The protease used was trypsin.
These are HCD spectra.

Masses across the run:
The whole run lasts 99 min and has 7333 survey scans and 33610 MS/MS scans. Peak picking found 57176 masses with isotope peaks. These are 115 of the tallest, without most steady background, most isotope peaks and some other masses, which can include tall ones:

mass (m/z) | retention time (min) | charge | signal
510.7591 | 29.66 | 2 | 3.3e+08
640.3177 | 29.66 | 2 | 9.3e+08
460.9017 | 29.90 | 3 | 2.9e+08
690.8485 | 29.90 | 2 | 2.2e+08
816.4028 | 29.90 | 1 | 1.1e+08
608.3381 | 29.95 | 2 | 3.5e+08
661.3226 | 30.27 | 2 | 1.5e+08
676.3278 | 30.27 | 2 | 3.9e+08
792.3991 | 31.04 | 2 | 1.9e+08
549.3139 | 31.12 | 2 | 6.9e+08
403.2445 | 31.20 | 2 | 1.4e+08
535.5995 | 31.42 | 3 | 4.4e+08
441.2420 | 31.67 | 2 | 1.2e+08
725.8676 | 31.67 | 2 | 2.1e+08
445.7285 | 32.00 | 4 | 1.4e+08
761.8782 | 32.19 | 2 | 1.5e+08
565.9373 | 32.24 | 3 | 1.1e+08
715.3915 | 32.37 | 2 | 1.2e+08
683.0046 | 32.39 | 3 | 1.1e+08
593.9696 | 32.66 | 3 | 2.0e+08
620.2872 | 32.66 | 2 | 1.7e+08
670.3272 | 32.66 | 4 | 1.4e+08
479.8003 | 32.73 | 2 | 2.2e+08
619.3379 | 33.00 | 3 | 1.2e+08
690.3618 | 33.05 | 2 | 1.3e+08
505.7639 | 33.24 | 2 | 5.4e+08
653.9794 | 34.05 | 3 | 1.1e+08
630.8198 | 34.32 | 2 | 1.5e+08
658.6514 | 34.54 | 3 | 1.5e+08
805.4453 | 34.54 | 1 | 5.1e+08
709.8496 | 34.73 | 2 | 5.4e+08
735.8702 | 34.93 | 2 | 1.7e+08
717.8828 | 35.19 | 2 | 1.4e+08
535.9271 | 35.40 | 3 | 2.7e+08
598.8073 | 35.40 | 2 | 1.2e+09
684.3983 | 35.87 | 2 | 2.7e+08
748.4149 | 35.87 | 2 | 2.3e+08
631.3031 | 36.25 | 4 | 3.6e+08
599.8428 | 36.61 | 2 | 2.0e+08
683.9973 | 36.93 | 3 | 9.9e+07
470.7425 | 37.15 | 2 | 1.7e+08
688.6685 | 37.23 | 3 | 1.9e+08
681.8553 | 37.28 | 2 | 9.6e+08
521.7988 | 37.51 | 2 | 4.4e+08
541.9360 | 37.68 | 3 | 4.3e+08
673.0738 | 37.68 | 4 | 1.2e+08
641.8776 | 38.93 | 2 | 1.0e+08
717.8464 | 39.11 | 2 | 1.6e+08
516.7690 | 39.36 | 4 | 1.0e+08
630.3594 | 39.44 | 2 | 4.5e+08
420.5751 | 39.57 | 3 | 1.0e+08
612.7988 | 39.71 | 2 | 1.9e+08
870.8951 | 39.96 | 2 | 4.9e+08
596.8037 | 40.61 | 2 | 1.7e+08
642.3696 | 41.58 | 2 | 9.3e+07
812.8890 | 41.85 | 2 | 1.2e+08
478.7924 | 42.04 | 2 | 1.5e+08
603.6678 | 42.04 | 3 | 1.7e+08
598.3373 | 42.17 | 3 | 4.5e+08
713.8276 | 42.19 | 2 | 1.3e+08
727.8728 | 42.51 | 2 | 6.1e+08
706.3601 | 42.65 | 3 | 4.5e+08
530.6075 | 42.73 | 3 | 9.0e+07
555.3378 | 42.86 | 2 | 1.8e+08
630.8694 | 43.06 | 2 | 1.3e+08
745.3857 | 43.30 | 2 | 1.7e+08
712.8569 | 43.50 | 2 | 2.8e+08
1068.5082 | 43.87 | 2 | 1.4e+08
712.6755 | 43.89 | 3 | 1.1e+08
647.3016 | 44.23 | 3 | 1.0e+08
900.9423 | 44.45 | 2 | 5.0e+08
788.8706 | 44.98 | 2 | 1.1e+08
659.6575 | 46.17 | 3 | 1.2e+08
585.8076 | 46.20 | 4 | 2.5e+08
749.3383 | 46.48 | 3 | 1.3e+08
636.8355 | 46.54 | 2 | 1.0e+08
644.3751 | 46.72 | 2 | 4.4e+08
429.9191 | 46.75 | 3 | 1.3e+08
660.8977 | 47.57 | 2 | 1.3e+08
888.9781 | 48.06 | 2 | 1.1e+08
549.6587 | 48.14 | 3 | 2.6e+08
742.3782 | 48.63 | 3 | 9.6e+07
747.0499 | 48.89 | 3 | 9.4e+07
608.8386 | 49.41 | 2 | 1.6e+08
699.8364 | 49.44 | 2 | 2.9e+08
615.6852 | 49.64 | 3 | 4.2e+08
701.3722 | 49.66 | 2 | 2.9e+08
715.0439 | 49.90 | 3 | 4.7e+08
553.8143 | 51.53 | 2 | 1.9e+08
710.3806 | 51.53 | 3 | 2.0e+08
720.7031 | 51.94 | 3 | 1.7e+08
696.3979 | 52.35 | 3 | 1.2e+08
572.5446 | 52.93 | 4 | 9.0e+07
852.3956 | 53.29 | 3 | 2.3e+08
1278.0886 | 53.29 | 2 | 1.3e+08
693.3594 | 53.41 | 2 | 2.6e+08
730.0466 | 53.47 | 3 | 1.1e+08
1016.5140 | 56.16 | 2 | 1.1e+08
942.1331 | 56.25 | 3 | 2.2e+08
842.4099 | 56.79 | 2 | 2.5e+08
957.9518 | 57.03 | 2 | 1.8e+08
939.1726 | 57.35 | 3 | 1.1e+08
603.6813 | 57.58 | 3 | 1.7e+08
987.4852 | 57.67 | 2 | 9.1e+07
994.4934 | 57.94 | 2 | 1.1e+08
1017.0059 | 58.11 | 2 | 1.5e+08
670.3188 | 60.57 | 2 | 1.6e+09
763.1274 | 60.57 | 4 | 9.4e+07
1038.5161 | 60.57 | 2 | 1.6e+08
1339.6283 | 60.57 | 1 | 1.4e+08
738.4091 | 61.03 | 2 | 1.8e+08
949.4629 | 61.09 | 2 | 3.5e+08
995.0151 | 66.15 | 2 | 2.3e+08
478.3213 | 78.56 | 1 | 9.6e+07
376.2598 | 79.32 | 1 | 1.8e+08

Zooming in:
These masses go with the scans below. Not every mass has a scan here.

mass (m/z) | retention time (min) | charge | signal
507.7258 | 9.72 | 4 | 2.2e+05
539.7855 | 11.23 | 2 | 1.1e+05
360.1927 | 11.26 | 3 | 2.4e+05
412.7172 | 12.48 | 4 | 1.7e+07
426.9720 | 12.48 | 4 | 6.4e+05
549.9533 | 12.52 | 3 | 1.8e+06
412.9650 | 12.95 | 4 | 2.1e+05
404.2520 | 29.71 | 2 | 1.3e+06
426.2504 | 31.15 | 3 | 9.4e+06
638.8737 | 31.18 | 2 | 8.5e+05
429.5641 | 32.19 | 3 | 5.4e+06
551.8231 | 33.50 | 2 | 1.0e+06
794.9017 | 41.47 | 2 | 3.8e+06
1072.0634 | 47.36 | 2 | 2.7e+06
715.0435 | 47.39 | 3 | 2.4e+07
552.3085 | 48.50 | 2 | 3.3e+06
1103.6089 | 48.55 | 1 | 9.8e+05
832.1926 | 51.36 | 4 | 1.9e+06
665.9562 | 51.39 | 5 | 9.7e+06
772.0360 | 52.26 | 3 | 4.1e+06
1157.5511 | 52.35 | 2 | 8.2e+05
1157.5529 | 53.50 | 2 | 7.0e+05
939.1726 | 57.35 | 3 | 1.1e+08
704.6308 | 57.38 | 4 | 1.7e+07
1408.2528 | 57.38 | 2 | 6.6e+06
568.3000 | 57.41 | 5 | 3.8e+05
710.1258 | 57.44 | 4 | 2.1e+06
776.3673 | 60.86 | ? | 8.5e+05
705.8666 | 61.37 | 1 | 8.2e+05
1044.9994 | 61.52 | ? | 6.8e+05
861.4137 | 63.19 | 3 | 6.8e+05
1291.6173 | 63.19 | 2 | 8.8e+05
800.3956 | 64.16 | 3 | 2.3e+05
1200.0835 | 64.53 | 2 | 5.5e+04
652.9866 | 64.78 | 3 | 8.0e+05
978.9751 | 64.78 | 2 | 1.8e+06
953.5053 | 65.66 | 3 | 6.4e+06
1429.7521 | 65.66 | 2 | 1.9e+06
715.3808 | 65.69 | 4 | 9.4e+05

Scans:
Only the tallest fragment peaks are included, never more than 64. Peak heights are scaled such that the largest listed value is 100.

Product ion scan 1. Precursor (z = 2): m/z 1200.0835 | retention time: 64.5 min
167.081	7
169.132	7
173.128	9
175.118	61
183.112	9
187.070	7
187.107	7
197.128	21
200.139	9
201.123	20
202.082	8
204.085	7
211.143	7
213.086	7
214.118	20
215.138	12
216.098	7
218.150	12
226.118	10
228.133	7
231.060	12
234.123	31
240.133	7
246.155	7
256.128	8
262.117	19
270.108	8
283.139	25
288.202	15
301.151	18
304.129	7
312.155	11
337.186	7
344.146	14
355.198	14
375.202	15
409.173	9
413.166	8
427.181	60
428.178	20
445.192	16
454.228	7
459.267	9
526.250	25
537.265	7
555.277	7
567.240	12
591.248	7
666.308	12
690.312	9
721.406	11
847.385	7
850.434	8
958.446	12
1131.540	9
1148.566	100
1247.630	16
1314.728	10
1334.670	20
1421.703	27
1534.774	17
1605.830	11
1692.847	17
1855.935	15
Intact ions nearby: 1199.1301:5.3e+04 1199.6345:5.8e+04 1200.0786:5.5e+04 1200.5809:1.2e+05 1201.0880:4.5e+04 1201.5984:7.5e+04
Peptide call: DDITVYSALSSVPSNEYVNVAR, probability 90%
Assignments: y_10 (1148.566); y_1 (175.118); b_4-H2O (427.181); y_13 (1421.703); b_5-H2O (526.250); internal VP (197.128); internal VN (214.118); y_12 (1334.670); internal PSNE (428.178); internal TV (201.123); y_14 (1534.774); y_16 (1692.847); b_4 (445.192); y_11 (1247.630); y_17 (1855.935); b_3 (344.146); internal IT (215.138); b_2 (231.060); y_6 (721.406); y_15 (1605.830); y_10-NH3 (1131.540); internal TV-CO (173.128); internal TV-H2O (183.112); internal PSNEYV (690.312); y_4 (459.267); internal SN (202.082); y_7 (850.434); y_2 (246.155); internal VP-CO (169.132); internal SV (187.107); b_8-H2O (847.385)

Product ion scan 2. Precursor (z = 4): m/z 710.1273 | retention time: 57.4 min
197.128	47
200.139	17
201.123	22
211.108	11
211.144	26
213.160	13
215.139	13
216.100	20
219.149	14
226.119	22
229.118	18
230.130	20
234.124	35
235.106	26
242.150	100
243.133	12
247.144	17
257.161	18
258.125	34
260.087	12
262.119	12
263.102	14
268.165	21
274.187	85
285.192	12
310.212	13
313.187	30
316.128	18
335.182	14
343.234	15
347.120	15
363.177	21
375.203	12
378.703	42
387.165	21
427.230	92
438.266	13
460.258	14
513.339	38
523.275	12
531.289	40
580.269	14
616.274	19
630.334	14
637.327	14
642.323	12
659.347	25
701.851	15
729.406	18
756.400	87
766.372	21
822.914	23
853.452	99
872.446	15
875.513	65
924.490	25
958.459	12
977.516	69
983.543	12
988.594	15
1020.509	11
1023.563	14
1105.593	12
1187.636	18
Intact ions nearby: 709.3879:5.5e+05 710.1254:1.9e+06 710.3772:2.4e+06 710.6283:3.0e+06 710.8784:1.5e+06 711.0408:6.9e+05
Peptide call: AAVAWEAGKPLVIEEVEVAPPQAGEVR, carrying a sodium ion in place of a proton (+21.982 Da) at an undetermined site, probability 90%
Assignments: b_3 (242.150); y_8 (853.452); y_8++ (427.230); y_7 (756.400); y_2 (274.187); y_18++ (977.516); y_7++ (378.703); y_5 (531.289); internal AW (258.125); b_4 (313.187); internal PL (211.144); y_9 (924.490); y_6 (659.347); y_15++ (822.914); internal PQ (226.119); internal EV-CO (201.123); internal AWE (387.165); y_14++ (766.372); internal VAP (268.165); internal AW-CO (230.130); internal EV (229.118); internal WE (316.128); y_2-NH3 (257.161); y_13++ (701.851); y_16++ (872.446); y_12++ (637.327); y_10 (1023.563); internal PPQAGE (580.269); internal IE-CO (215.139); internal PLV (310.212); internal LV (213.160); y_21++ (1105.593); a_4 (285.192); y_6-NH3 (642.323); internal IE (243.133); internal EV-H2O (211.108)

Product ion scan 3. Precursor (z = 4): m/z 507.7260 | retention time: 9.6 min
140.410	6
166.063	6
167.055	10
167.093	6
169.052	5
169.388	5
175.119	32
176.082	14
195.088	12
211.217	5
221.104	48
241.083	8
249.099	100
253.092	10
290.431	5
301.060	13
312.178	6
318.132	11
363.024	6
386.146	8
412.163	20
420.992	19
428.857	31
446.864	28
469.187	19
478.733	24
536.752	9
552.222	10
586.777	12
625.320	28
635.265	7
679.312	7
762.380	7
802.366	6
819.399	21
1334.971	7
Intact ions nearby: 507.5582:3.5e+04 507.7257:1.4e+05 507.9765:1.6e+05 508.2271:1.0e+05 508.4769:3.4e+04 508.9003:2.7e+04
Peptide call: [Gln->pyro-Glu]-QHYGTTGGATDHGHGQQHR, probability 99%
Assignments: b_2 (249.099); a_2 (221.104); y_1 (175.119); y_5 (625.320); y_8++ (478.733); y_7 (819.399); b_3 (412.163); b_4 (469.187); y_10++ (586.777); internal HG (195.088); internal DH (253.092); b_5-H2O (552.222); y_6 (762.380); y_13++ (679.312); y_2 (312.178); y_7-NH3 (802.366); internal HG-CO (167.093)

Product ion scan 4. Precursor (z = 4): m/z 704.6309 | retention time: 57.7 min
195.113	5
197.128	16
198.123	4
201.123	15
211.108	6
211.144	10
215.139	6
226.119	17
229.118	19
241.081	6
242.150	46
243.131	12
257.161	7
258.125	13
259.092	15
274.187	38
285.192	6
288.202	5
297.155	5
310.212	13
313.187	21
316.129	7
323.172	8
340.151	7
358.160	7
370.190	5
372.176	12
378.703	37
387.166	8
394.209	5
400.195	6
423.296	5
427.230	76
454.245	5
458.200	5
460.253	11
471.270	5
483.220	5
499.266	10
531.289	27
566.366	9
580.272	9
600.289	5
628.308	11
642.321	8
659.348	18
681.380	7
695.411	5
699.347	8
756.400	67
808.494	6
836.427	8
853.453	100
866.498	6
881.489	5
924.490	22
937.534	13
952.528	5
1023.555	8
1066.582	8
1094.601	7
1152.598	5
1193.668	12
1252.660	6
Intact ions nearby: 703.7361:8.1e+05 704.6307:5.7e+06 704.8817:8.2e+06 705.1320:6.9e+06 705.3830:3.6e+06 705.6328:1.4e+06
Against scan 2, this peptide measures about 21.99 Da lighter. Shared peaks include that scan's y_5, y_6, y_7, y_7++, y_8, y_8++, y_9 and y_10.
Peptide call: AAVAWEAGKPLVIEEVEVAPPQAGEVR, probability 99%
Assignments: y_8 (853.453); y_8++ (427.230); y_7 (756.400); b_3 (242.150); y_2 (274.187); y_7++ (378.703); y_5 (531.289); y_9 (924.490); b_4 (313.187); internal EV (229.118); y_6 (659.348); internal PQ (226.119); internal EE (259.092); internal EV-CO (201.123); internal AW (258.125); internal PLV (310.212); internal IE (243.131); internal IEE (372.176); b_12 (1193.668); y_4 (460.253); b_6 (628.308); b_5 (499.266); internal PL (211.144); internal PPQAGE (580.272); internal AWE (387.166); y_10 (1023.555); b_7 (699.347); internal PPQ (323.172); y_8-NH3 (836.427); y_6-NH3 (642.321); internal WE (316.129); internal EEV-H2O (340.151); b_11 (1094.601); internal EEV (358.160); internal PLVIEE (681.380); y_2-NH3 (257.161); internal IE-CO (215.139); internal EE-H2O (241.081); a_4 (285.192); internal EV-H2O (211.108); y_7-NH3++ (370.190); internal PQA (297.155); y_11 (1152.598); internal PP (195.113); internal APPQ (394.209); internal PLVI (423.296); internal PQAGE (483.220); a_5 (471.270); internal PQ-CO (198.123)

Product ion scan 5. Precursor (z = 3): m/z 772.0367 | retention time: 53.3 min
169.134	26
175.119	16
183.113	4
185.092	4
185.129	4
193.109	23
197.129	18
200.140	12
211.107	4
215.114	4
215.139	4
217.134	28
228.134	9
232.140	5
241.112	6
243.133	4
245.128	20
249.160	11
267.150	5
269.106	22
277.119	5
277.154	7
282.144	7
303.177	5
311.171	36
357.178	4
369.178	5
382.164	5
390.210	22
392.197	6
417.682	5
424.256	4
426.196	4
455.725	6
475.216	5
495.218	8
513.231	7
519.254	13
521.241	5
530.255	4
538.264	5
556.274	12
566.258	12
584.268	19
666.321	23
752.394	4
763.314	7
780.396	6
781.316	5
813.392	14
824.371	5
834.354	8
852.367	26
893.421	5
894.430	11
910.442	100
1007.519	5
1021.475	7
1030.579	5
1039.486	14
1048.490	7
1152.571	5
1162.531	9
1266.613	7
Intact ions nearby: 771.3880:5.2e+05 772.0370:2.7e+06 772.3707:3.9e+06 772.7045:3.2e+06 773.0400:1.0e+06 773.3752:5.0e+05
Peptide call: HMPPSSGSAPVNLEPFFESAGR, probability 99%
Assignments: y_8 (910.442); internal PVN (311.171); internal PF-CO (217.134); b_9 (852.367); internal PV-CO (169.134); y_6 (666.321); b_2 (269.106); y_4 (390.210); internal PF (245.128); internal PV (197.129); y_1 (175.119); y_7 (813.392); y_9 (1039.486); y_5 (519.254); internal NL-CO (200.140); b_12 (1162.531); internal NL (228.134); b_9-H2O (834.354); internal PPSSGS (513.231); b_8-H2O (763.314); b_11 (1048.490); y_11 (1266.613); y_9-H2O (1021.475); internal PPS (282.144); internal PFF (392.197); a_2 (241.112); y_8++ (455.725); y_8-NH3 (893.421); b_9-H2O++ (417.682); internal EPFF (521.241); b_10++ (475.216); y_10 (1152.571); internal PPSS (369.178); a_9 (824.371); y_2 (232.140); y_3 (303.177); b_8-H2O++ (382.164); internal FE (277.119); internal LE-CO (215.139); internal NLE (357.178); internal PVNL (424.256); internal LE (243.133); y_2-NH3 (215.114); internal PS (185.092); internal PPSSG (426.196)

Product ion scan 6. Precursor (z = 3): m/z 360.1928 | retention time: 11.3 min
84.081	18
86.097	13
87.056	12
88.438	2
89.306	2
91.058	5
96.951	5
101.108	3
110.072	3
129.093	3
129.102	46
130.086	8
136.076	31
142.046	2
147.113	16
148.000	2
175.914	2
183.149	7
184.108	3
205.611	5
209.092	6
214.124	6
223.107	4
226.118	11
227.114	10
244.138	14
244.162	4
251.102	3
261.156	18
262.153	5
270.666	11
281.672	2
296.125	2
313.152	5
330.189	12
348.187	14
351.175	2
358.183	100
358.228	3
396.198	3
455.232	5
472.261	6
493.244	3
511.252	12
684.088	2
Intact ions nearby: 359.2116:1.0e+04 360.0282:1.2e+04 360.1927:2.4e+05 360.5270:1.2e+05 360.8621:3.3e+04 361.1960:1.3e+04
Peptide call: SRNPIYSNK, probability 99%
Assignments: b_3 (358.183); y_1-H2O (129.102); imm(Y) (136.076); imm(K-NH3) (84.081); y_2 (261.156); y_1 (147.113); y_3 (348.187); b_2 (244.138); imm(L/I) (86.097); imm(N) (87.056); y_4 (511.252); a_3 (330.189); b_2-NH3 (227.114); y_1-NH3 (130.086); b_4 (455.232); internal YS-CO (223.107); internal YS (251.102); imm(K) (101.108); y_4-H2O (493.244)

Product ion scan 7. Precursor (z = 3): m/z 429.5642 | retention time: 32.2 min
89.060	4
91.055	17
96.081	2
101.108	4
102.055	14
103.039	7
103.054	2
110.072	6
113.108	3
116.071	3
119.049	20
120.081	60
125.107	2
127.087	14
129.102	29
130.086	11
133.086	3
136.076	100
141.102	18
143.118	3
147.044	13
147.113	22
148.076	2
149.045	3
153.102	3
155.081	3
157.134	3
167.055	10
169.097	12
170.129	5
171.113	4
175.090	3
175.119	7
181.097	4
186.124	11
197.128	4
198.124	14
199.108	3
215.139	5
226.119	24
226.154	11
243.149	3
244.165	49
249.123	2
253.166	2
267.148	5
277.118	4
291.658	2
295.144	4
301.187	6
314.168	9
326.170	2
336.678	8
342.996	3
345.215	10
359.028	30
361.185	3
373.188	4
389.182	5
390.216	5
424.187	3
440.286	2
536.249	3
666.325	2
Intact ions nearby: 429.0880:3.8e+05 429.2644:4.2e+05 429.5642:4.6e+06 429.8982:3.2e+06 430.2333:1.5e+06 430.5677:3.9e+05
Peptide call: no reliable match

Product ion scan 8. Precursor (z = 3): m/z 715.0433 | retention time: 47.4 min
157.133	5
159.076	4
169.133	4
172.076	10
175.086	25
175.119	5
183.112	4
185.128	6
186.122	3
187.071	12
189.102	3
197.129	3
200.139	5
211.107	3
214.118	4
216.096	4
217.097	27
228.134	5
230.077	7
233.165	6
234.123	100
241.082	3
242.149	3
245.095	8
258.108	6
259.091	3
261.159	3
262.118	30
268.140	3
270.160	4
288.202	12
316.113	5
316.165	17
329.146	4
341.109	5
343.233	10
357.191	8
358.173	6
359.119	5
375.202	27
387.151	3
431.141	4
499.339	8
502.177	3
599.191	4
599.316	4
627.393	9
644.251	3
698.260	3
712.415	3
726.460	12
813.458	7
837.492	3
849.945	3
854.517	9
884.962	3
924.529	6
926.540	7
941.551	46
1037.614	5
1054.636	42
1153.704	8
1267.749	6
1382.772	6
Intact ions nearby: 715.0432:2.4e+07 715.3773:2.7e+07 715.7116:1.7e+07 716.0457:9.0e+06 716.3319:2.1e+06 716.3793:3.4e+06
Peptide call: NFLAGEEDNVISQVQRPVK, probability 99%
Assignments: a_2 (234.123); y_8 (941.551); y_9 (1054.636); b_2 (262.118); b_3 (375.202); internal GE (187.071); y_6 (726.460); y_3 (343.233); y_7 (854.517); y_5 (627.393); b_3-H2O (357.191); y_10 (1153.704); y_4 (499.339); b_2-NH3 (245.095); internal DN (230.077); internal FL-CO (233.165); y_11 (1267.749); internal AGE (258.108); b_3-NH3 (358.173); y_8-NH3 (924.529); y_12 (1382.772); internal LA (185.128); internal LA-CO (157.133); y_9-NH3 (1037.614); internal EDN (359.119); internal QV-CO (200.139); internal QV (228.134); internal GEE (316.113); internal EDN-H2O (341.109); internal PV-CO (169.133); internal GE-CO (159.076); internal DNV (329.146); internal NV (214.118); internal GEED (431.141); internal SQ (216.096); internal PV (197.129); internal EE-H2O (241.082); internal NV-CO (186.122); internal LAG (242.149); y_16++ (884.962); internal EE (259.091); internal AGEE (387.151); y_7-NH3 (837.492); internal FL (261.159)

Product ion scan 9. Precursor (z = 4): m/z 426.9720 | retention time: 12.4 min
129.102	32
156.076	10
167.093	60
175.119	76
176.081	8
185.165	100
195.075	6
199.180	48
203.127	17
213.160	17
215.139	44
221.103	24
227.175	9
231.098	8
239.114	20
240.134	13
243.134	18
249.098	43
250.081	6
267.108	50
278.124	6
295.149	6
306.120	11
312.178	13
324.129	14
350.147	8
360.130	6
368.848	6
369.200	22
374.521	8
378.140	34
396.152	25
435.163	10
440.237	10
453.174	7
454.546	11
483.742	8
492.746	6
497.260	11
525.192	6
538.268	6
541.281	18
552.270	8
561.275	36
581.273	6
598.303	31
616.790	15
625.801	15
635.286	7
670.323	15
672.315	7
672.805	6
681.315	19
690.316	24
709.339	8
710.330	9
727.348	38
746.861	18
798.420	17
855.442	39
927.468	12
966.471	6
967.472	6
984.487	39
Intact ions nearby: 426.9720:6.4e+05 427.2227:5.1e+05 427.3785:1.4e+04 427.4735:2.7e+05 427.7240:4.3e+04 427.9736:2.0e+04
Peptide call: VLLEEHEKETQH[Carbamidomethyl]R, probability 35%; alternatively VLLEEHEKE[Carbamidomethyl]TQHR, probability 30%
Too few site-determining ions to place the modification firmly.
Assignments for the leading candidate: a_2 (185.165); y_1 (175.119); internal EH (267.108); internal LL-CO (199.180); internal LE-CO (215.139); internal EH-H2O (249.098); y_6 (855.442); y_7 (984.487); y_5 (727.348); y_8++ (561.275); internal EEH-H2O (378.140); y_4 (598.303); internal EEH (396.152); y_10++ (690.316); y_2 (369.200); internal EH-CO (239.114); y_10-H2O++ (681.315); y_11++ (746.861); internal LE (243.134); b_2 (213.160); y_9-H2O++ (616.790); y_9++ (625.801); y_3 (497.260); internal LL (227.175); y_8-H2O++ (552.270); y_7-H2O++ (483.742); y_8+++ (374.521); y_5-H2O (709.339); internal ET (231.098); y_7-H2O 13C (967.472); y_7-H2O (966.471); y_4-NH3 (581.273); y_7++ (492.746); internal EEHE (525.192)

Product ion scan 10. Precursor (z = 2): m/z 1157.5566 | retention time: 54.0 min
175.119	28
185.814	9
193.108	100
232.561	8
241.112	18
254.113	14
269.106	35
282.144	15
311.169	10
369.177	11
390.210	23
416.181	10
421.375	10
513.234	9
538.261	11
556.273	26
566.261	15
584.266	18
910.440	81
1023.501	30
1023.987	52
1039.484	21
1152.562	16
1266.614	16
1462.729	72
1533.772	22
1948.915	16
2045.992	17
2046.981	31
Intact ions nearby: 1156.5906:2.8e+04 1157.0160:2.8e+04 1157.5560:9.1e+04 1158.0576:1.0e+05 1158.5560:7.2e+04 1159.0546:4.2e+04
The same neutral mass as scan 5, at another charge. Shared peaks include scan 5's b_2, y_1, y_4, y_8, y_9, y_10 and y_11.
Peptide call: HMPPSSGSAPVNLEPFFESAGR, probability 90%
Assignments: y_8 (910.440); y_13 (1462.729); b_2 (269.106); y_20 13C (2046.981); y_20++ (1023.501); y_1 (175.119); y_4 (390.210); y_14 (1533.772); y_9 (1039.484); a_2 (241.112); y_20 (2045.992); y_11 (1266.614); y_10 (1152.562); internal PPS (282.144); internal PPSS (369.177); internal PVN (311.169); internal PSSGS (416.181); internal PPSSGS (513.234)

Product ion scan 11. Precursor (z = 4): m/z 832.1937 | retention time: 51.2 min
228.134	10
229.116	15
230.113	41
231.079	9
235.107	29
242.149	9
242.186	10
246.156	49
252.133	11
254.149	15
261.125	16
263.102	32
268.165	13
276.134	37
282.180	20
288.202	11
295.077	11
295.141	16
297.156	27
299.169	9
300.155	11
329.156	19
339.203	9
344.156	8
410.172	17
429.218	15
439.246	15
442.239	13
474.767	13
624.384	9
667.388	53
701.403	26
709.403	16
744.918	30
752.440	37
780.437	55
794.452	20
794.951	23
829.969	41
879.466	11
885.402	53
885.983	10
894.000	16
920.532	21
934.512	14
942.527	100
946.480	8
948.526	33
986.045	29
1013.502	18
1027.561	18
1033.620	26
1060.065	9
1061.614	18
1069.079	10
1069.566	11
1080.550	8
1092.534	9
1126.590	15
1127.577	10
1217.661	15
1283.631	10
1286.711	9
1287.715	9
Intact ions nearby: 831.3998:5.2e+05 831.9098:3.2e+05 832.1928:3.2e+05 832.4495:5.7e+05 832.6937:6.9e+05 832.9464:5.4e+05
Peptide call: GDRLPLGAPALM[Oxidation]M[Oxidation]SPQAVSPGLVRPDLLHER, probability 99%
Assignments: y_17++ (942.527); b_8 (780.437); y_5 (667.388); y_15++ (829.969); a_8 (752.440); b_10 (948.526); y_13++ (744.918); y_18++ (986.045); internal PQA (297.156); a_11 (1033.620); y_12++ (701.403); y_14++ 13C (794.951); a_10 (920.532); y_14++ (794.452); internal PAL (282.180); b_3 (329.156); b_11 (1061.614); b_7 (709.403); y_16++ (894.000); internal LM[Oxidation] (261.125); internal DL (229.116); b_9++ (439.246); internal PALM[Oxidation] (429.218); b_10++ (474.767); internal PLG (268.165); b_4 (442.239); y_7 (879.466); internal M[Oxidation]M[Oxidation] (295.077); internal QAV (299.169); y_11-NH3 (1287.715); internal LGA (242.149); internal PLGA (339.203)

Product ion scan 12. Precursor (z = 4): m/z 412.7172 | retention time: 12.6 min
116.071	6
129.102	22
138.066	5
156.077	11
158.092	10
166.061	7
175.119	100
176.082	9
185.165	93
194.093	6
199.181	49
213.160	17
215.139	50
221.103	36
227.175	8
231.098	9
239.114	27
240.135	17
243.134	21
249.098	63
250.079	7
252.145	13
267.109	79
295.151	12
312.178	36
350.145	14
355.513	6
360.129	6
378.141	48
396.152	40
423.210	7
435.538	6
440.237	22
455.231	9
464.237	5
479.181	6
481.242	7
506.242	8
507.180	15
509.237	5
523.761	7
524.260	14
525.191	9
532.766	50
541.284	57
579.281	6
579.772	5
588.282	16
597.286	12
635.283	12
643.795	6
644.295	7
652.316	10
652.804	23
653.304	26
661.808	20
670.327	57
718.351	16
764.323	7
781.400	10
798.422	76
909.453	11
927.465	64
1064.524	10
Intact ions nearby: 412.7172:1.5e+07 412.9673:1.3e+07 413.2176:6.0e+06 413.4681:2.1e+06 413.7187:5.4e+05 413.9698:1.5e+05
Peptide call: VLLEEHEKETQHR, probability 99%
Assignments: y_1 (175.119); a_2 (185.165); internal EH (267.109); y_6 (798.422); y_7 (927.465); internal EH-H2O (249.098); y_5 (670.327); y_4 (541.284); y_8++ (532.766); internal LE-CO (215.139); internal LL-CO (199.181); internal EEH-H2O (378.141); internal EEH (396.152); y_2 (312.178); internal EH-CO (239.114); y_5-NH3 (653.304); y_10-H2O++ (652.804); y_3 (440.237); internal LE (243.134); y_10++ (661.808); b_2 (213.160); y_9-H2O++ (588.282); y_11++ (718.351); y_4-NH3 (524.260); y_2-NH3 (295.151); y_9++ (597.286); y_7-H2O (909.453); y_8 (1064.524); y_1-NH3 (158.092); y_6-NH3 (781.400); y_5-H2O (652.316); internal EEHE (525.191); internal ET (231.098); y_7-H2O++ (455.231); internal LL (227.175); y_8-H2O++ (523.761); y_3-NH3 (423.210); y_8+++ (355.513); internal LEEH (509.237); y_7++ (464.237)

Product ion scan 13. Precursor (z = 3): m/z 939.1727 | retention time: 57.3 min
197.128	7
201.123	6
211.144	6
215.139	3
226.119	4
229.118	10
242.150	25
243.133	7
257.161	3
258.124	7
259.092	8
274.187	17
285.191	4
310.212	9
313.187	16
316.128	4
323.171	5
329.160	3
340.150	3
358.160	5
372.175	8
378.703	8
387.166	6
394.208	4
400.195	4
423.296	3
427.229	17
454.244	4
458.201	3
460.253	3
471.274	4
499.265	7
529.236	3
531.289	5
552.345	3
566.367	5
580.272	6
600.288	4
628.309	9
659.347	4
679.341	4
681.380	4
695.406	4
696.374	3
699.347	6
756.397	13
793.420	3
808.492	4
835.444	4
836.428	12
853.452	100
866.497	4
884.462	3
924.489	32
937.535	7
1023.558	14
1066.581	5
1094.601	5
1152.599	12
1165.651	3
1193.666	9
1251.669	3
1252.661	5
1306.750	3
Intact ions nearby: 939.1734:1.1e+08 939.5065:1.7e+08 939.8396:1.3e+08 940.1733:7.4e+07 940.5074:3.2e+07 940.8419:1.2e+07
The same neutral mass as scan 4, at another charge and at about the same time. Recurring here: scan 4's y_6, y_7, y_7++, y_8, y_8++, y_9, y_10 and y_11.
Peptide call: AAVAWEAGKPLVIEEVEVAPPQAGEVR, probability 99%
Assignments: y_8 (853.452); y_9 (924.489); b_3 (242.150); y_8++ (427.229); y_2 (274.187); b_4 (313.187); y_10 (1023.558); y_7 (756.397); y_11 (1152.599); y_8-NH3 (836.428); internal EV (229.118); b_12 (1193.666); internal PLV (310.212); b_6 (628.309); y_7++ (378.703); internal EE (259.092); internal IEE (372.175); b_5 (499.265); internal AW (258.124); internal IE (243.133); internal AWE (387.166); internal PL (211.144); internal PPQAGE (580.272); b_7 (699.347); internal EV-CO (201.123); b_11 (1094.601); y_5 (531.289); internal EEV (358.160); internal PPQ (323.171); internal APPQ (394.208); internal PLVIEE (681.380); a_5 (471.274); a_4 (285.191); y_8-H2O (835.444); y_6 (659.347); internal WE (316.128); internal PQ (226.119); y_2-NH3 (257.161); internal AWEA (458.201); internal PLVI (423.296); internal IE-CO (215.139); internal EEV-H2O (340.150); b_13 (1306.750); b_9 (884.462); y_12 (1251.669); y_4 (460.253)

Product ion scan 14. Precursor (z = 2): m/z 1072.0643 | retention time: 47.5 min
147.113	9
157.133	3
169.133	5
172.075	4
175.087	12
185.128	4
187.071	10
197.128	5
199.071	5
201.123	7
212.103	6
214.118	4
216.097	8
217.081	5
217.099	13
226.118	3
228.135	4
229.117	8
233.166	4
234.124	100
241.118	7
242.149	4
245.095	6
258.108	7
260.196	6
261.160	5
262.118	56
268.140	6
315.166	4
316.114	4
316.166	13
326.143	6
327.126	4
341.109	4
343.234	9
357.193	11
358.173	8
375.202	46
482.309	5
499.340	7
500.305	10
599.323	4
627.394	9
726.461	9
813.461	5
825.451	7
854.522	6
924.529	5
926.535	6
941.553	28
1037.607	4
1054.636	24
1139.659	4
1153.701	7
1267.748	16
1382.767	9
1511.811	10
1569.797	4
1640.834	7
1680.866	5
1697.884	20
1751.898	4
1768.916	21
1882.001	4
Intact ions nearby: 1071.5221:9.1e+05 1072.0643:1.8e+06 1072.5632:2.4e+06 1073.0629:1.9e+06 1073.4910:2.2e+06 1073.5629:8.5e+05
The same neutral mass as scan 8, in a different charge state and at about the same time. Recurring here: that scan's y_5, y_6, y_7, y_8, y_9, y_10, y_11 and y_12.
Peptide call: NFLAGEEDNVISQVQRPVK, probability 99%
Assignments: a_2 (234.124); b_2 (262.118); b_3 (375.202); y_8 (941.553); y_9 (1054.636); y_16 (1768.916); y_15 (1697.884); y_11 (1267.748); b_3-H2O (357.193); internal GE (187.071); y_13 (1511.811); y_3 (343.234); y_1 (147.113); y_12 (1382.767); y_5 (627.394); y_6 (726.461); b_3-NH3 (358.173); internal SQ (216.097); internal IS (201.123); internal AGE (258.108); y_10 (1153.701); y_7 (854.522); b_2-NH3 (245.095); internal PV-CO (169.133); internal FL (261.160); y_8-NH3 (924.529); y_4-NH3 (482.309); internal PV (197.128); y_15-NH3 (1680.866); internal QV (228.135); internal FL-CO (233.166); y_17 (1882.001); y_16-NH3 (1751.898); internal NV (214.118); internal LAG (242.149); y_9-NH3 (1037.607); internal SQV (315.166); internal GEE (316.114); internal LA (185.128); internal LA-CO (157.133)

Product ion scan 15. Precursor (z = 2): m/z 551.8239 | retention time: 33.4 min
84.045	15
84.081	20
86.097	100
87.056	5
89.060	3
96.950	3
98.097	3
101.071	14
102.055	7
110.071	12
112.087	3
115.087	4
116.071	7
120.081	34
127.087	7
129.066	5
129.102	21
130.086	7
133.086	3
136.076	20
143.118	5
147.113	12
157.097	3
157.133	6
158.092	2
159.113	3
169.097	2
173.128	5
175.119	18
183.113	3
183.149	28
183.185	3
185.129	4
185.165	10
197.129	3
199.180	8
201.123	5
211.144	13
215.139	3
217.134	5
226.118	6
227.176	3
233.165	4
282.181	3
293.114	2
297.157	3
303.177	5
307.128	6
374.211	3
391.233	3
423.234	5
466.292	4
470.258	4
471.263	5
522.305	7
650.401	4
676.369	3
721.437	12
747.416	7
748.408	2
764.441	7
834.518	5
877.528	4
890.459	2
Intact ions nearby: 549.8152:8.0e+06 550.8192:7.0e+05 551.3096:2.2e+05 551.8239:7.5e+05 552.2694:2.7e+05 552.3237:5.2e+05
Peptide call: none found

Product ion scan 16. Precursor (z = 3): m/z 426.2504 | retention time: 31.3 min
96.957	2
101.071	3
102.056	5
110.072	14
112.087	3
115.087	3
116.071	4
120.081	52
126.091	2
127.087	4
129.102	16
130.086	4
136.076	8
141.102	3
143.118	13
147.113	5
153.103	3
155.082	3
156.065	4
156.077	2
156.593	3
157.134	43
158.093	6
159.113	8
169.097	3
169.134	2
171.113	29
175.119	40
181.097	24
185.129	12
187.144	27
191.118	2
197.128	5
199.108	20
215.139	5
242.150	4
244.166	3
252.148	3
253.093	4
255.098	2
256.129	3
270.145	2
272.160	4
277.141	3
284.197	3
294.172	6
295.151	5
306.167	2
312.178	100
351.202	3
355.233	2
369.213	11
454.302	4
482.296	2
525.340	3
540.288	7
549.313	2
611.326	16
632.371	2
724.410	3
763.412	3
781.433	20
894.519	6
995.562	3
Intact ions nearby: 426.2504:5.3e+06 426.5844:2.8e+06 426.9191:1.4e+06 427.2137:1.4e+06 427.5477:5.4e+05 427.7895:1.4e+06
Peptide call: LAPTIGIAIDHR, probability 99%
Assignments: y_2 (312.178); a_2 (157.134); y_1 (175.119); internal IG (171.113); internal TI-CO (187.144); internal PT-H2O (181.097); internal PT (199.108); y_7 (781.433); y_5 (611.326); imm(H) (110.072); internal IG-CO (143.118); b_2 (185.129); internal PTIG (369.213); y_4 (540.288); y_8 (894.519); y_1-NH3 (158.093); internal TI-H2O (197.128); y_2-NH3 (295.151); internal TI (215.139); internal TIG (272.160); internal DH (253.093); internal GIA (242.150); y_2++ (156.593); y_6 (724.410); internal AP-CO (141.102); y_9 (995.562); imm(R-NH3) (112.087); internal IGI (284.197); internal AP (169.097); internal IGIA (355.233); y_5++ (306.167); internal APT (270.145); internal PTIGI (482.296)

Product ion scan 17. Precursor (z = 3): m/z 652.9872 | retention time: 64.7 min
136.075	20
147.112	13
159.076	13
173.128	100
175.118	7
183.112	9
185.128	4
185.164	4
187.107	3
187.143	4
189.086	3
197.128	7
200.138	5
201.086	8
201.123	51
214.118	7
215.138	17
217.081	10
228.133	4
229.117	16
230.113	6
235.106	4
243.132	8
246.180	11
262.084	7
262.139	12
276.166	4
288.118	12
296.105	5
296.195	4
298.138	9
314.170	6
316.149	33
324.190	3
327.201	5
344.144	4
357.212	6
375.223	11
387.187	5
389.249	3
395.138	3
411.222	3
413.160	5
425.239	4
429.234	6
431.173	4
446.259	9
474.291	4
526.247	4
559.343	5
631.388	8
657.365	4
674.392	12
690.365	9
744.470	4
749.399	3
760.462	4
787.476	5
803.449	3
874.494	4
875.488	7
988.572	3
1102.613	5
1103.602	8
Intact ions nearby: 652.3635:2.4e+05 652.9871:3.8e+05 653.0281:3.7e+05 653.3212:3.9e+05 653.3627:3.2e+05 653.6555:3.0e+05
Peptide call: ELVTC[Carbamidomethyl]YAESTLSEVIDK, probability 90%
Assignments: imm(Y) (136.075); a_2 (215.138); y_1 (147.112); y_2 (262.139); y_3 (375.223); y_6 (690.365); b_2 (243.132); y_3-H2O (357.212); y_4 (474.291); b_4-H2O (425.239); y_7 (803.449); b_3-H2O (324.190)
Probably mixed in: SLDLDSIIAEVK [z=2] - b_2 (201.123); y_2 (246.180); b_3 (316.149); b_4 (429.234); y_4 (446.259); y_5 (559.343)

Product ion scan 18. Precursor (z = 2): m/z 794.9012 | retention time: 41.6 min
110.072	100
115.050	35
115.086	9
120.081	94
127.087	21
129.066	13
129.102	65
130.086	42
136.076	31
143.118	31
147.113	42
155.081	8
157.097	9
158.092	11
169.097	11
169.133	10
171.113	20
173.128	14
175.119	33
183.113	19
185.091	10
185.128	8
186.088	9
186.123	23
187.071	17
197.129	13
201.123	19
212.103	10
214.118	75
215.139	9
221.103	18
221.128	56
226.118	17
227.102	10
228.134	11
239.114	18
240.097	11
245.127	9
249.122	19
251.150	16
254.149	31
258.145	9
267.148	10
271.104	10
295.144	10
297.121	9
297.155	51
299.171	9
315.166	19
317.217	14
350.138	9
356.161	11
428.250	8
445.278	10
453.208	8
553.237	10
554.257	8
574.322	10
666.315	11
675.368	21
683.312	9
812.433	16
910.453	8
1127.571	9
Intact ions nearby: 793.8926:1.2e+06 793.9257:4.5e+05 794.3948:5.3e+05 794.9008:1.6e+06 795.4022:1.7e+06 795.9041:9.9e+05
Peptide call: [Carbamyl]-AVTFSDLHTEQGIK, probability 85%
Assignments: imm(H) (110.072); imm(F) (120.081); b_2 (214.118); y_1-H2O (129.102); internal TF-CO (221.128); b_3-H2O (297.155); y_1 (147.113); y_1-NH3 (130.086); b_1 (115.050); internal GI-CO (143.118); a_2 (186.123); y_6 (675.368); internal GI (171.113); internal VT (201.123); internal VT-H2O (183.113); b_3 (315.166); internal TF (249.122); internal HT-H2O (221.103); internal HT (239.114); y_7 (812.433); internal LH (251.150); y_3 (317.217); internal VT-CO (173.128); internal QG-CO (158.092); y_5 (574.322); y_4 (445.278); internal QGI (299.171); internal QG (186.088); internal FSD (350.138); y_10 (1127.571); internal SDLH (453.208); y_4-NH3 (428.250)

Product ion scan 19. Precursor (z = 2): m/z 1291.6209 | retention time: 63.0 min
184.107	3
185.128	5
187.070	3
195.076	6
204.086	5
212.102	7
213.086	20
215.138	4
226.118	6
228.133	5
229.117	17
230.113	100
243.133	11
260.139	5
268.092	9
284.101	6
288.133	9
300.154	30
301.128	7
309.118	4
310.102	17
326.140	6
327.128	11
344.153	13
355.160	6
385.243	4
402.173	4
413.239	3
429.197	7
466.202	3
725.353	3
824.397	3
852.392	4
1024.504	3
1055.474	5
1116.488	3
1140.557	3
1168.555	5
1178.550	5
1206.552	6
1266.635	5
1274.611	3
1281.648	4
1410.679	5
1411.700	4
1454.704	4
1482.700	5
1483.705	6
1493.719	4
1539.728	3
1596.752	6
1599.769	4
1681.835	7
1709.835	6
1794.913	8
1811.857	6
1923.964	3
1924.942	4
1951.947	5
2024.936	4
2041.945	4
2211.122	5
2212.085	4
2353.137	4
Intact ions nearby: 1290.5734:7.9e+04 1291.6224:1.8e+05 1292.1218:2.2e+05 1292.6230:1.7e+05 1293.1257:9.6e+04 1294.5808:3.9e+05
Peptide call: LDALEPDNRIESEGGLIETWNPN, probability 99%
Assignments: y_2 (230.113); b_3 (300.154); y_2-NH3 (213.086); b_2 (229.117); y_3 (344.153); y_3-NH3 (327.128); internal LE (243.133); internal TW (288.133); internal WN (301.128); internal DALE (429.197); a_16 (1681.835); y_2-H2O (212.102); y_16-NH3 (1811.857); b_15 (1596.752); b_13 13C (1483.705); b_16 (1709.835); b_11 (1266.635); internal GGL (228.133); b_13 (1482.700); internal AL (185.128); b_21-NH3++ (1168.555); b_18 (1951.947); internal TW-CO (260.139); a_4 (385.243); a_13 (1454.704); b_21 (2353.137); internal LE-CO (215.138); b_9 (1024.504); internal PDNRIE (725.353); internal DA (187.070); a_18 (1923.964); b_14 (1539.728); b_4 (413.239)

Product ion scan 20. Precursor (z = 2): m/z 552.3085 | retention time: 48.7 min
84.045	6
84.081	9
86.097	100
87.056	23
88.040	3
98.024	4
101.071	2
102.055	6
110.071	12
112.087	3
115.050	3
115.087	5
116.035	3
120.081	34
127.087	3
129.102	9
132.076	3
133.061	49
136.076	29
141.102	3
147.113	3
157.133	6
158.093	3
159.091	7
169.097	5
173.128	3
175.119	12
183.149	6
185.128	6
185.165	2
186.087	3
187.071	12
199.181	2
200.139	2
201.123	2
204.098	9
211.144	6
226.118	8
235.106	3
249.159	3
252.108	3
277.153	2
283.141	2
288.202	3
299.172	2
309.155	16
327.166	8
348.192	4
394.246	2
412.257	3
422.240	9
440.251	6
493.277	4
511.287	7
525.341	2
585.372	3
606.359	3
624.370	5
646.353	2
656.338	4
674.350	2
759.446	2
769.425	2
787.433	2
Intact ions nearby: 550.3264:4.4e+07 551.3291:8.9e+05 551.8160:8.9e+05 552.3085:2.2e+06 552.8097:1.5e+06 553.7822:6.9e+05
Peptide call: LPAGTIAYLAN, probability 95%
Assignments: imm(L/I) (86.097); y_1 (133.061); imm(Y) (136.076); imm(N) (87.056); y_2-NH3 (187.071); b_5-H2O (422.240); y_2 (204.098); internal PAGT (327.166); internal PAG (226.118); internal PAGTIA (511.287); internal IA (185.128); internal IA-CO (157.133); a_2 (183.149); b_5 (440.251); b_2 (211.144); b_7 (624.370); internal PA (169.097); internal IAY (348.192); b_7-H2O (606.359); y_1-H2O (115.050); y_2-H2O (186.087); a_5 (412.257); internal AY (235.106); y_1-NH3 (116.035); internal PA-CO (141.102); internal YL-CO (249.159); b_8 (787.433); b_8-H2O (769.425); y_3-H2O (299.172); internal YL (277.153)

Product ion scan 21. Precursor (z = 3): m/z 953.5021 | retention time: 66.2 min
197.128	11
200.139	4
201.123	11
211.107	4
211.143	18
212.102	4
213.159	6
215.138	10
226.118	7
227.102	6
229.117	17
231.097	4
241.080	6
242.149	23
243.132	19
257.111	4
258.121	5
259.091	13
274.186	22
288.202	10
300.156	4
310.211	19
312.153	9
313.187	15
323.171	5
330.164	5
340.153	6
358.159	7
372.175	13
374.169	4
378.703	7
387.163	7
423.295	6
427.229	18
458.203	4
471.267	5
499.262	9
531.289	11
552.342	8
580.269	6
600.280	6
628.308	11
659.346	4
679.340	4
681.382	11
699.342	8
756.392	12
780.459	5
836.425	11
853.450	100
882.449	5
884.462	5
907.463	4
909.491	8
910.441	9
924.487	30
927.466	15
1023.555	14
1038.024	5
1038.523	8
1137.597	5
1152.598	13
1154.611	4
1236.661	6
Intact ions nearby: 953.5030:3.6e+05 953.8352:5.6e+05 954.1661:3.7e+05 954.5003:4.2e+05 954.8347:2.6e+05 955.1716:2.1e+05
Relative to scan 13, this peptide measures about 42.99 Da heavier. Recurring here: that scan's y_6, y_7, y_7++, y_8, y_8++, y_9, y_10 and y_11. Shifted by that mass: that scan's b_9 to 927.466, b_11 to 1137.597, b_12 to 1236.661.
Peptide call: AAVAWEAGK[Carbamyl]PLVIEEVEVAPPQAGEVR, probability 90%
Assignments: y_8 (853.450); y_9 (924.487); b_3 (242.149); y_2 (274.186); internal IE (243.132); internal PLV (310.211); internal PL (211.143); y_8++ (427.229); internal EV (229.117); b_9 (927.466); b_4 (313.187); y_10 (1023.555); y_11 (1152.598); internal IEE (372.175); internal EE (259.091); y_7 (756.392); y_8-NH3 (836.425); internal EV-CO (201.123); internal PLVIEE (681.382); b_6 (628.308); y_5 (531.289); internal IE-CO (215.138); b_9-NH3 (910.441); b_5 (499.262); b_7 (699.342); internal PQ (226.118); internal AWE (387.163); y_7++ (378.703); internal EEV (358.159); internal EE-H2O (241.080); internal PLVI (423.295); b_12 (1236.661); internal LV (213.159); internal PPQAGE (580.269); internal AW (258.121); internal PPQ (323.171); a_5 (471.267); b_11 (1137.597); internal AWEA (458.203); internal EV-H2O (211.107); y_6 (659.346); internal EE-CO (231.097); internal EVA (300.156); y_9-NH3 (907.463)

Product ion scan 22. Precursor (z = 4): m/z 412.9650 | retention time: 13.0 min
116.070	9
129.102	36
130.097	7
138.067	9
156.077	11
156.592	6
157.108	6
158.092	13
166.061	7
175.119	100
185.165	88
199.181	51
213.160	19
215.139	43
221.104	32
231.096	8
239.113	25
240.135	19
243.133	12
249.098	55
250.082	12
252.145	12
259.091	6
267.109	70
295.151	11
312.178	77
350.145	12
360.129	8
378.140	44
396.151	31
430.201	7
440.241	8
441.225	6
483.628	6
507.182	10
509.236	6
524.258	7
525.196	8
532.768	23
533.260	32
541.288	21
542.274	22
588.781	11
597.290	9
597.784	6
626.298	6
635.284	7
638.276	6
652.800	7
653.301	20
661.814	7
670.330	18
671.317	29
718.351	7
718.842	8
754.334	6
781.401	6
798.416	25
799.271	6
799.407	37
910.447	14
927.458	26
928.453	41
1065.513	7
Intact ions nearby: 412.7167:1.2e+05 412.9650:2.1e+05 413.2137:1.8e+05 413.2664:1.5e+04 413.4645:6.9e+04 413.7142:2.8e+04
Peptide call: VLLEEHEKETQHR isolated at M+1, probability 50%; alternatively VLLEEHEKETQ[Deamidated]HR, probability 40%
Deamidation and a 13C precursor both add about 1 Da.
Assignments for the leading candidate: y_1 (175.119); a_2 (185.165); y_2 (312.178); internal EH (267.109); internal EH-H2O (249.098); internal EEH-H2O (378.140); internal LE-CO (215.139); internal EEH (396.151); y_7 (927.458); y_6 (798.416); internal EH-CO (239.113); y_8++ (532.768); y_4 (541.288); y_5-NH3 (653.301); b_2 (213.160); y_5 (670.330); y_7-NH3 (910.447); y_1-NH3 (158.092); internal LE (243.133); y_2-NH3 (295.151); y_9-NH3++ (588.781); y_9++ (597.290); y_3 (440.241); internal ET (231.096); internal EEHE (525.196); y_11++ (718.351); y_10-H2O++ (652.800); y_4-NH3 (524.258); y_10++ (661.814); internal EE (259.091); y_2++ (156.592); internal LEEH (509.236); y_6-NH3 (781.401); y_1-H2O (157.108)

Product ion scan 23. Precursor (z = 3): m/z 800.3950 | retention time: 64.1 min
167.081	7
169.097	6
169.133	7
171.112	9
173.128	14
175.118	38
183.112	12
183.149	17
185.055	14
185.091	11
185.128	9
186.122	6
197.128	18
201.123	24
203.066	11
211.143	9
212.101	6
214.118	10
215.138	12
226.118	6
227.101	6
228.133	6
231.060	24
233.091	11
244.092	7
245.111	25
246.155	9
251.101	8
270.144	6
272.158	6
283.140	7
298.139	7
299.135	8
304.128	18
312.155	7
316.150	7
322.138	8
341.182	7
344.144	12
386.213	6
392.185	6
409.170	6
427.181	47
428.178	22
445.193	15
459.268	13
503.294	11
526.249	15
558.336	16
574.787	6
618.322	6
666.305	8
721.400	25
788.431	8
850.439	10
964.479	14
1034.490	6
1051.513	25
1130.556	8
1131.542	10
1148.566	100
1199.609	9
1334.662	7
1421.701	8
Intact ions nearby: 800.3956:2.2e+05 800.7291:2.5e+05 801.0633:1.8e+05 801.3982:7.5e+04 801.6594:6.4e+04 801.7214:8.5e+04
Same neutral mass as scan 1, at another charge and at about the same time. The peaks in common include that scan's y_1, y_2, y_4, y_6, y_7, y_10, y_12 and y_13.
Peptide call: DDITVYSALSSVPSNEYVNVAR, probability 99%
Assignments: y_10 (1148.566); b_4-H2O (427.181); y_1 (175.118); y_6 (721.400); y_9 (1051.513); internal TV (201.123); b_2 (231.060); internal PSNE (428.178); internal YSA-H2O (304.128); internal VP (197.128); y_5 (558.336); b_5-H2O (526.249); b_4 (445.193); y_8 (964.479); internal TV-CO (173.128); y_4 (459.268); internal IT (215.138); internal TV-H2O (183.112); b_3 (344.144); internal PS (185.091); internal YS-H2O (233.091); a_2 (203.066); y_7 (850.439); y_10-NH3 (1131.542); internal VN (214.118); internal AL (185.128); y_2 (246.155); internal VA (171.112); internal YSA (322.138); internal YS (251.101); y_13 (1421.701); internal PSN (299.135); y_10-H2O (1130.556); internal VP-CO (169.133); a_3 (316.150); internal NE (244.092); internal PS-H2O (167.081); y_12 (1334.662); y_10++ (574.787); internal VN-CO (186.122); internal SAL (272.158); y_9-NH3 (1034.490)

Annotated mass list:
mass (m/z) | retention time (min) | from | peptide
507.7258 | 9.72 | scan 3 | [Gln->pyro-Glu]-QHYGTTGGATDHGHGQQHR
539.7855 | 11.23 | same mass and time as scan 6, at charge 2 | SRNPIYSNK
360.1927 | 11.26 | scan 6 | SRNPIYSNK
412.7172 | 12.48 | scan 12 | VLLEEHEKETQHR
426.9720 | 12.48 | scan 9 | VLLEEHEKETQH[Carbamidomethyl]R (only a guess)
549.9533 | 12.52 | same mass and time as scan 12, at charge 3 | VLLEEHEKETQHR
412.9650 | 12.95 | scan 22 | VLLEEHEKETQHR isolated at M+1 (uncertain)
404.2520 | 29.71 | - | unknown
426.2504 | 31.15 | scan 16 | LAPTIGIAIDHR
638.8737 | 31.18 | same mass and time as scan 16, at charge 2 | LAPTIGIAIDHR
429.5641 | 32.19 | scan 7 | unknown
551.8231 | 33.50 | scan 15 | unknown
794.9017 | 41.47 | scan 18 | [Carbamyl]-AVTFSDLHTEQGIK
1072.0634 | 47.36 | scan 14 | NFLAGEEDNVISQVQRPVK
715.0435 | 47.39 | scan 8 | NFLAGEEDNVISQVQRPVK
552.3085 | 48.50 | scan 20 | LPAGTIAYLAN
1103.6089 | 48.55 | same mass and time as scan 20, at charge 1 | LPAGTIAYLAN
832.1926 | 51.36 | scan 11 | GDRLPLGAPALM[Oxidation]M[Oxidation]SPQAVSPGLVRPDLLHER
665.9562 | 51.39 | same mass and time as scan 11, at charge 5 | GDRLPLGAPALM[Oxidation]M[Oxidation]SPQAVSPGLVRPDLLHER
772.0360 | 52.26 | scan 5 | HMPPSSGSAPVNLEPFFESAGR
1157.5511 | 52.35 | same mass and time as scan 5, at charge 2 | HMPPSSGSAPVNLEPFFESAGR
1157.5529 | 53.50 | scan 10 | HMPPSSGSAPVNLEPFFESAGR
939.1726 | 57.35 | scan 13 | AAVAWEAGKPLVIEEVEVAPPQAGEVR
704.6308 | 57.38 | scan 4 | AAVAWEAGKPLVIEEVEVAPPQAGEVR
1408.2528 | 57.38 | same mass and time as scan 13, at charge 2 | AAVAWEAGKPLVIEEVEVAPPQAGEVR
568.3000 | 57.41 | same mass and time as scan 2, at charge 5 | AAVAWEAGKPLVIEEVEVAPPQAGEVR plus a sodium ion in place of a proton (+21.982 Da), site not determined
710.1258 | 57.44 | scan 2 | AAVAWEAGKPLVIEEVEVAPPQAGEVR with a sodium ion in place of a proton (+21.982 Da) (unlocalised)
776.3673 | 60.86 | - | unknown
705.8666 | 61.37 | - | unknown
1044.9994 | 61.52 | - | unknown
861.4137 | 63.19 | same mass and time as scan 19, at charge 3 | LDALEPDNRIESEGGLIETWNPN
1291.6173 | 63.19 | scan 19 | LDALEPDNRIESEGGLIETWNPN
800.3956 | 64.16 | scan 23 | DDITVYSALSSVPSNEYVNVAR
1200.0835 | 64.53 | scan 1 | DDITVYSALSSVPSNEYVNVAR
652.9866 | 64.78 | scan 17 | ELVTC[Carbamidomethyl]YAESTLSEVIDK
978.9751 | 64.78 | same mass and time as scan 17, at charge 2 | ELVTC[Carbamidomethyl]YAESTLSEVIDK
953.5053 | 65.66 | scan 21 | AAVAWEAGK[Carbamyl]PLVIEEVEVAPPQAGEVR
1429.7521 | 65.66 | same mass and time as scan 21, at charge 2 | AAVAWEAGK[Carbamyl]PLVIEEVEVAPPQAGEVR
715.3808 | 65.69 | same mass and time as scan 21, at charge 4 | AAVAWEAGK[Carbamyl]PLVIEEVEVAPPQAGEVR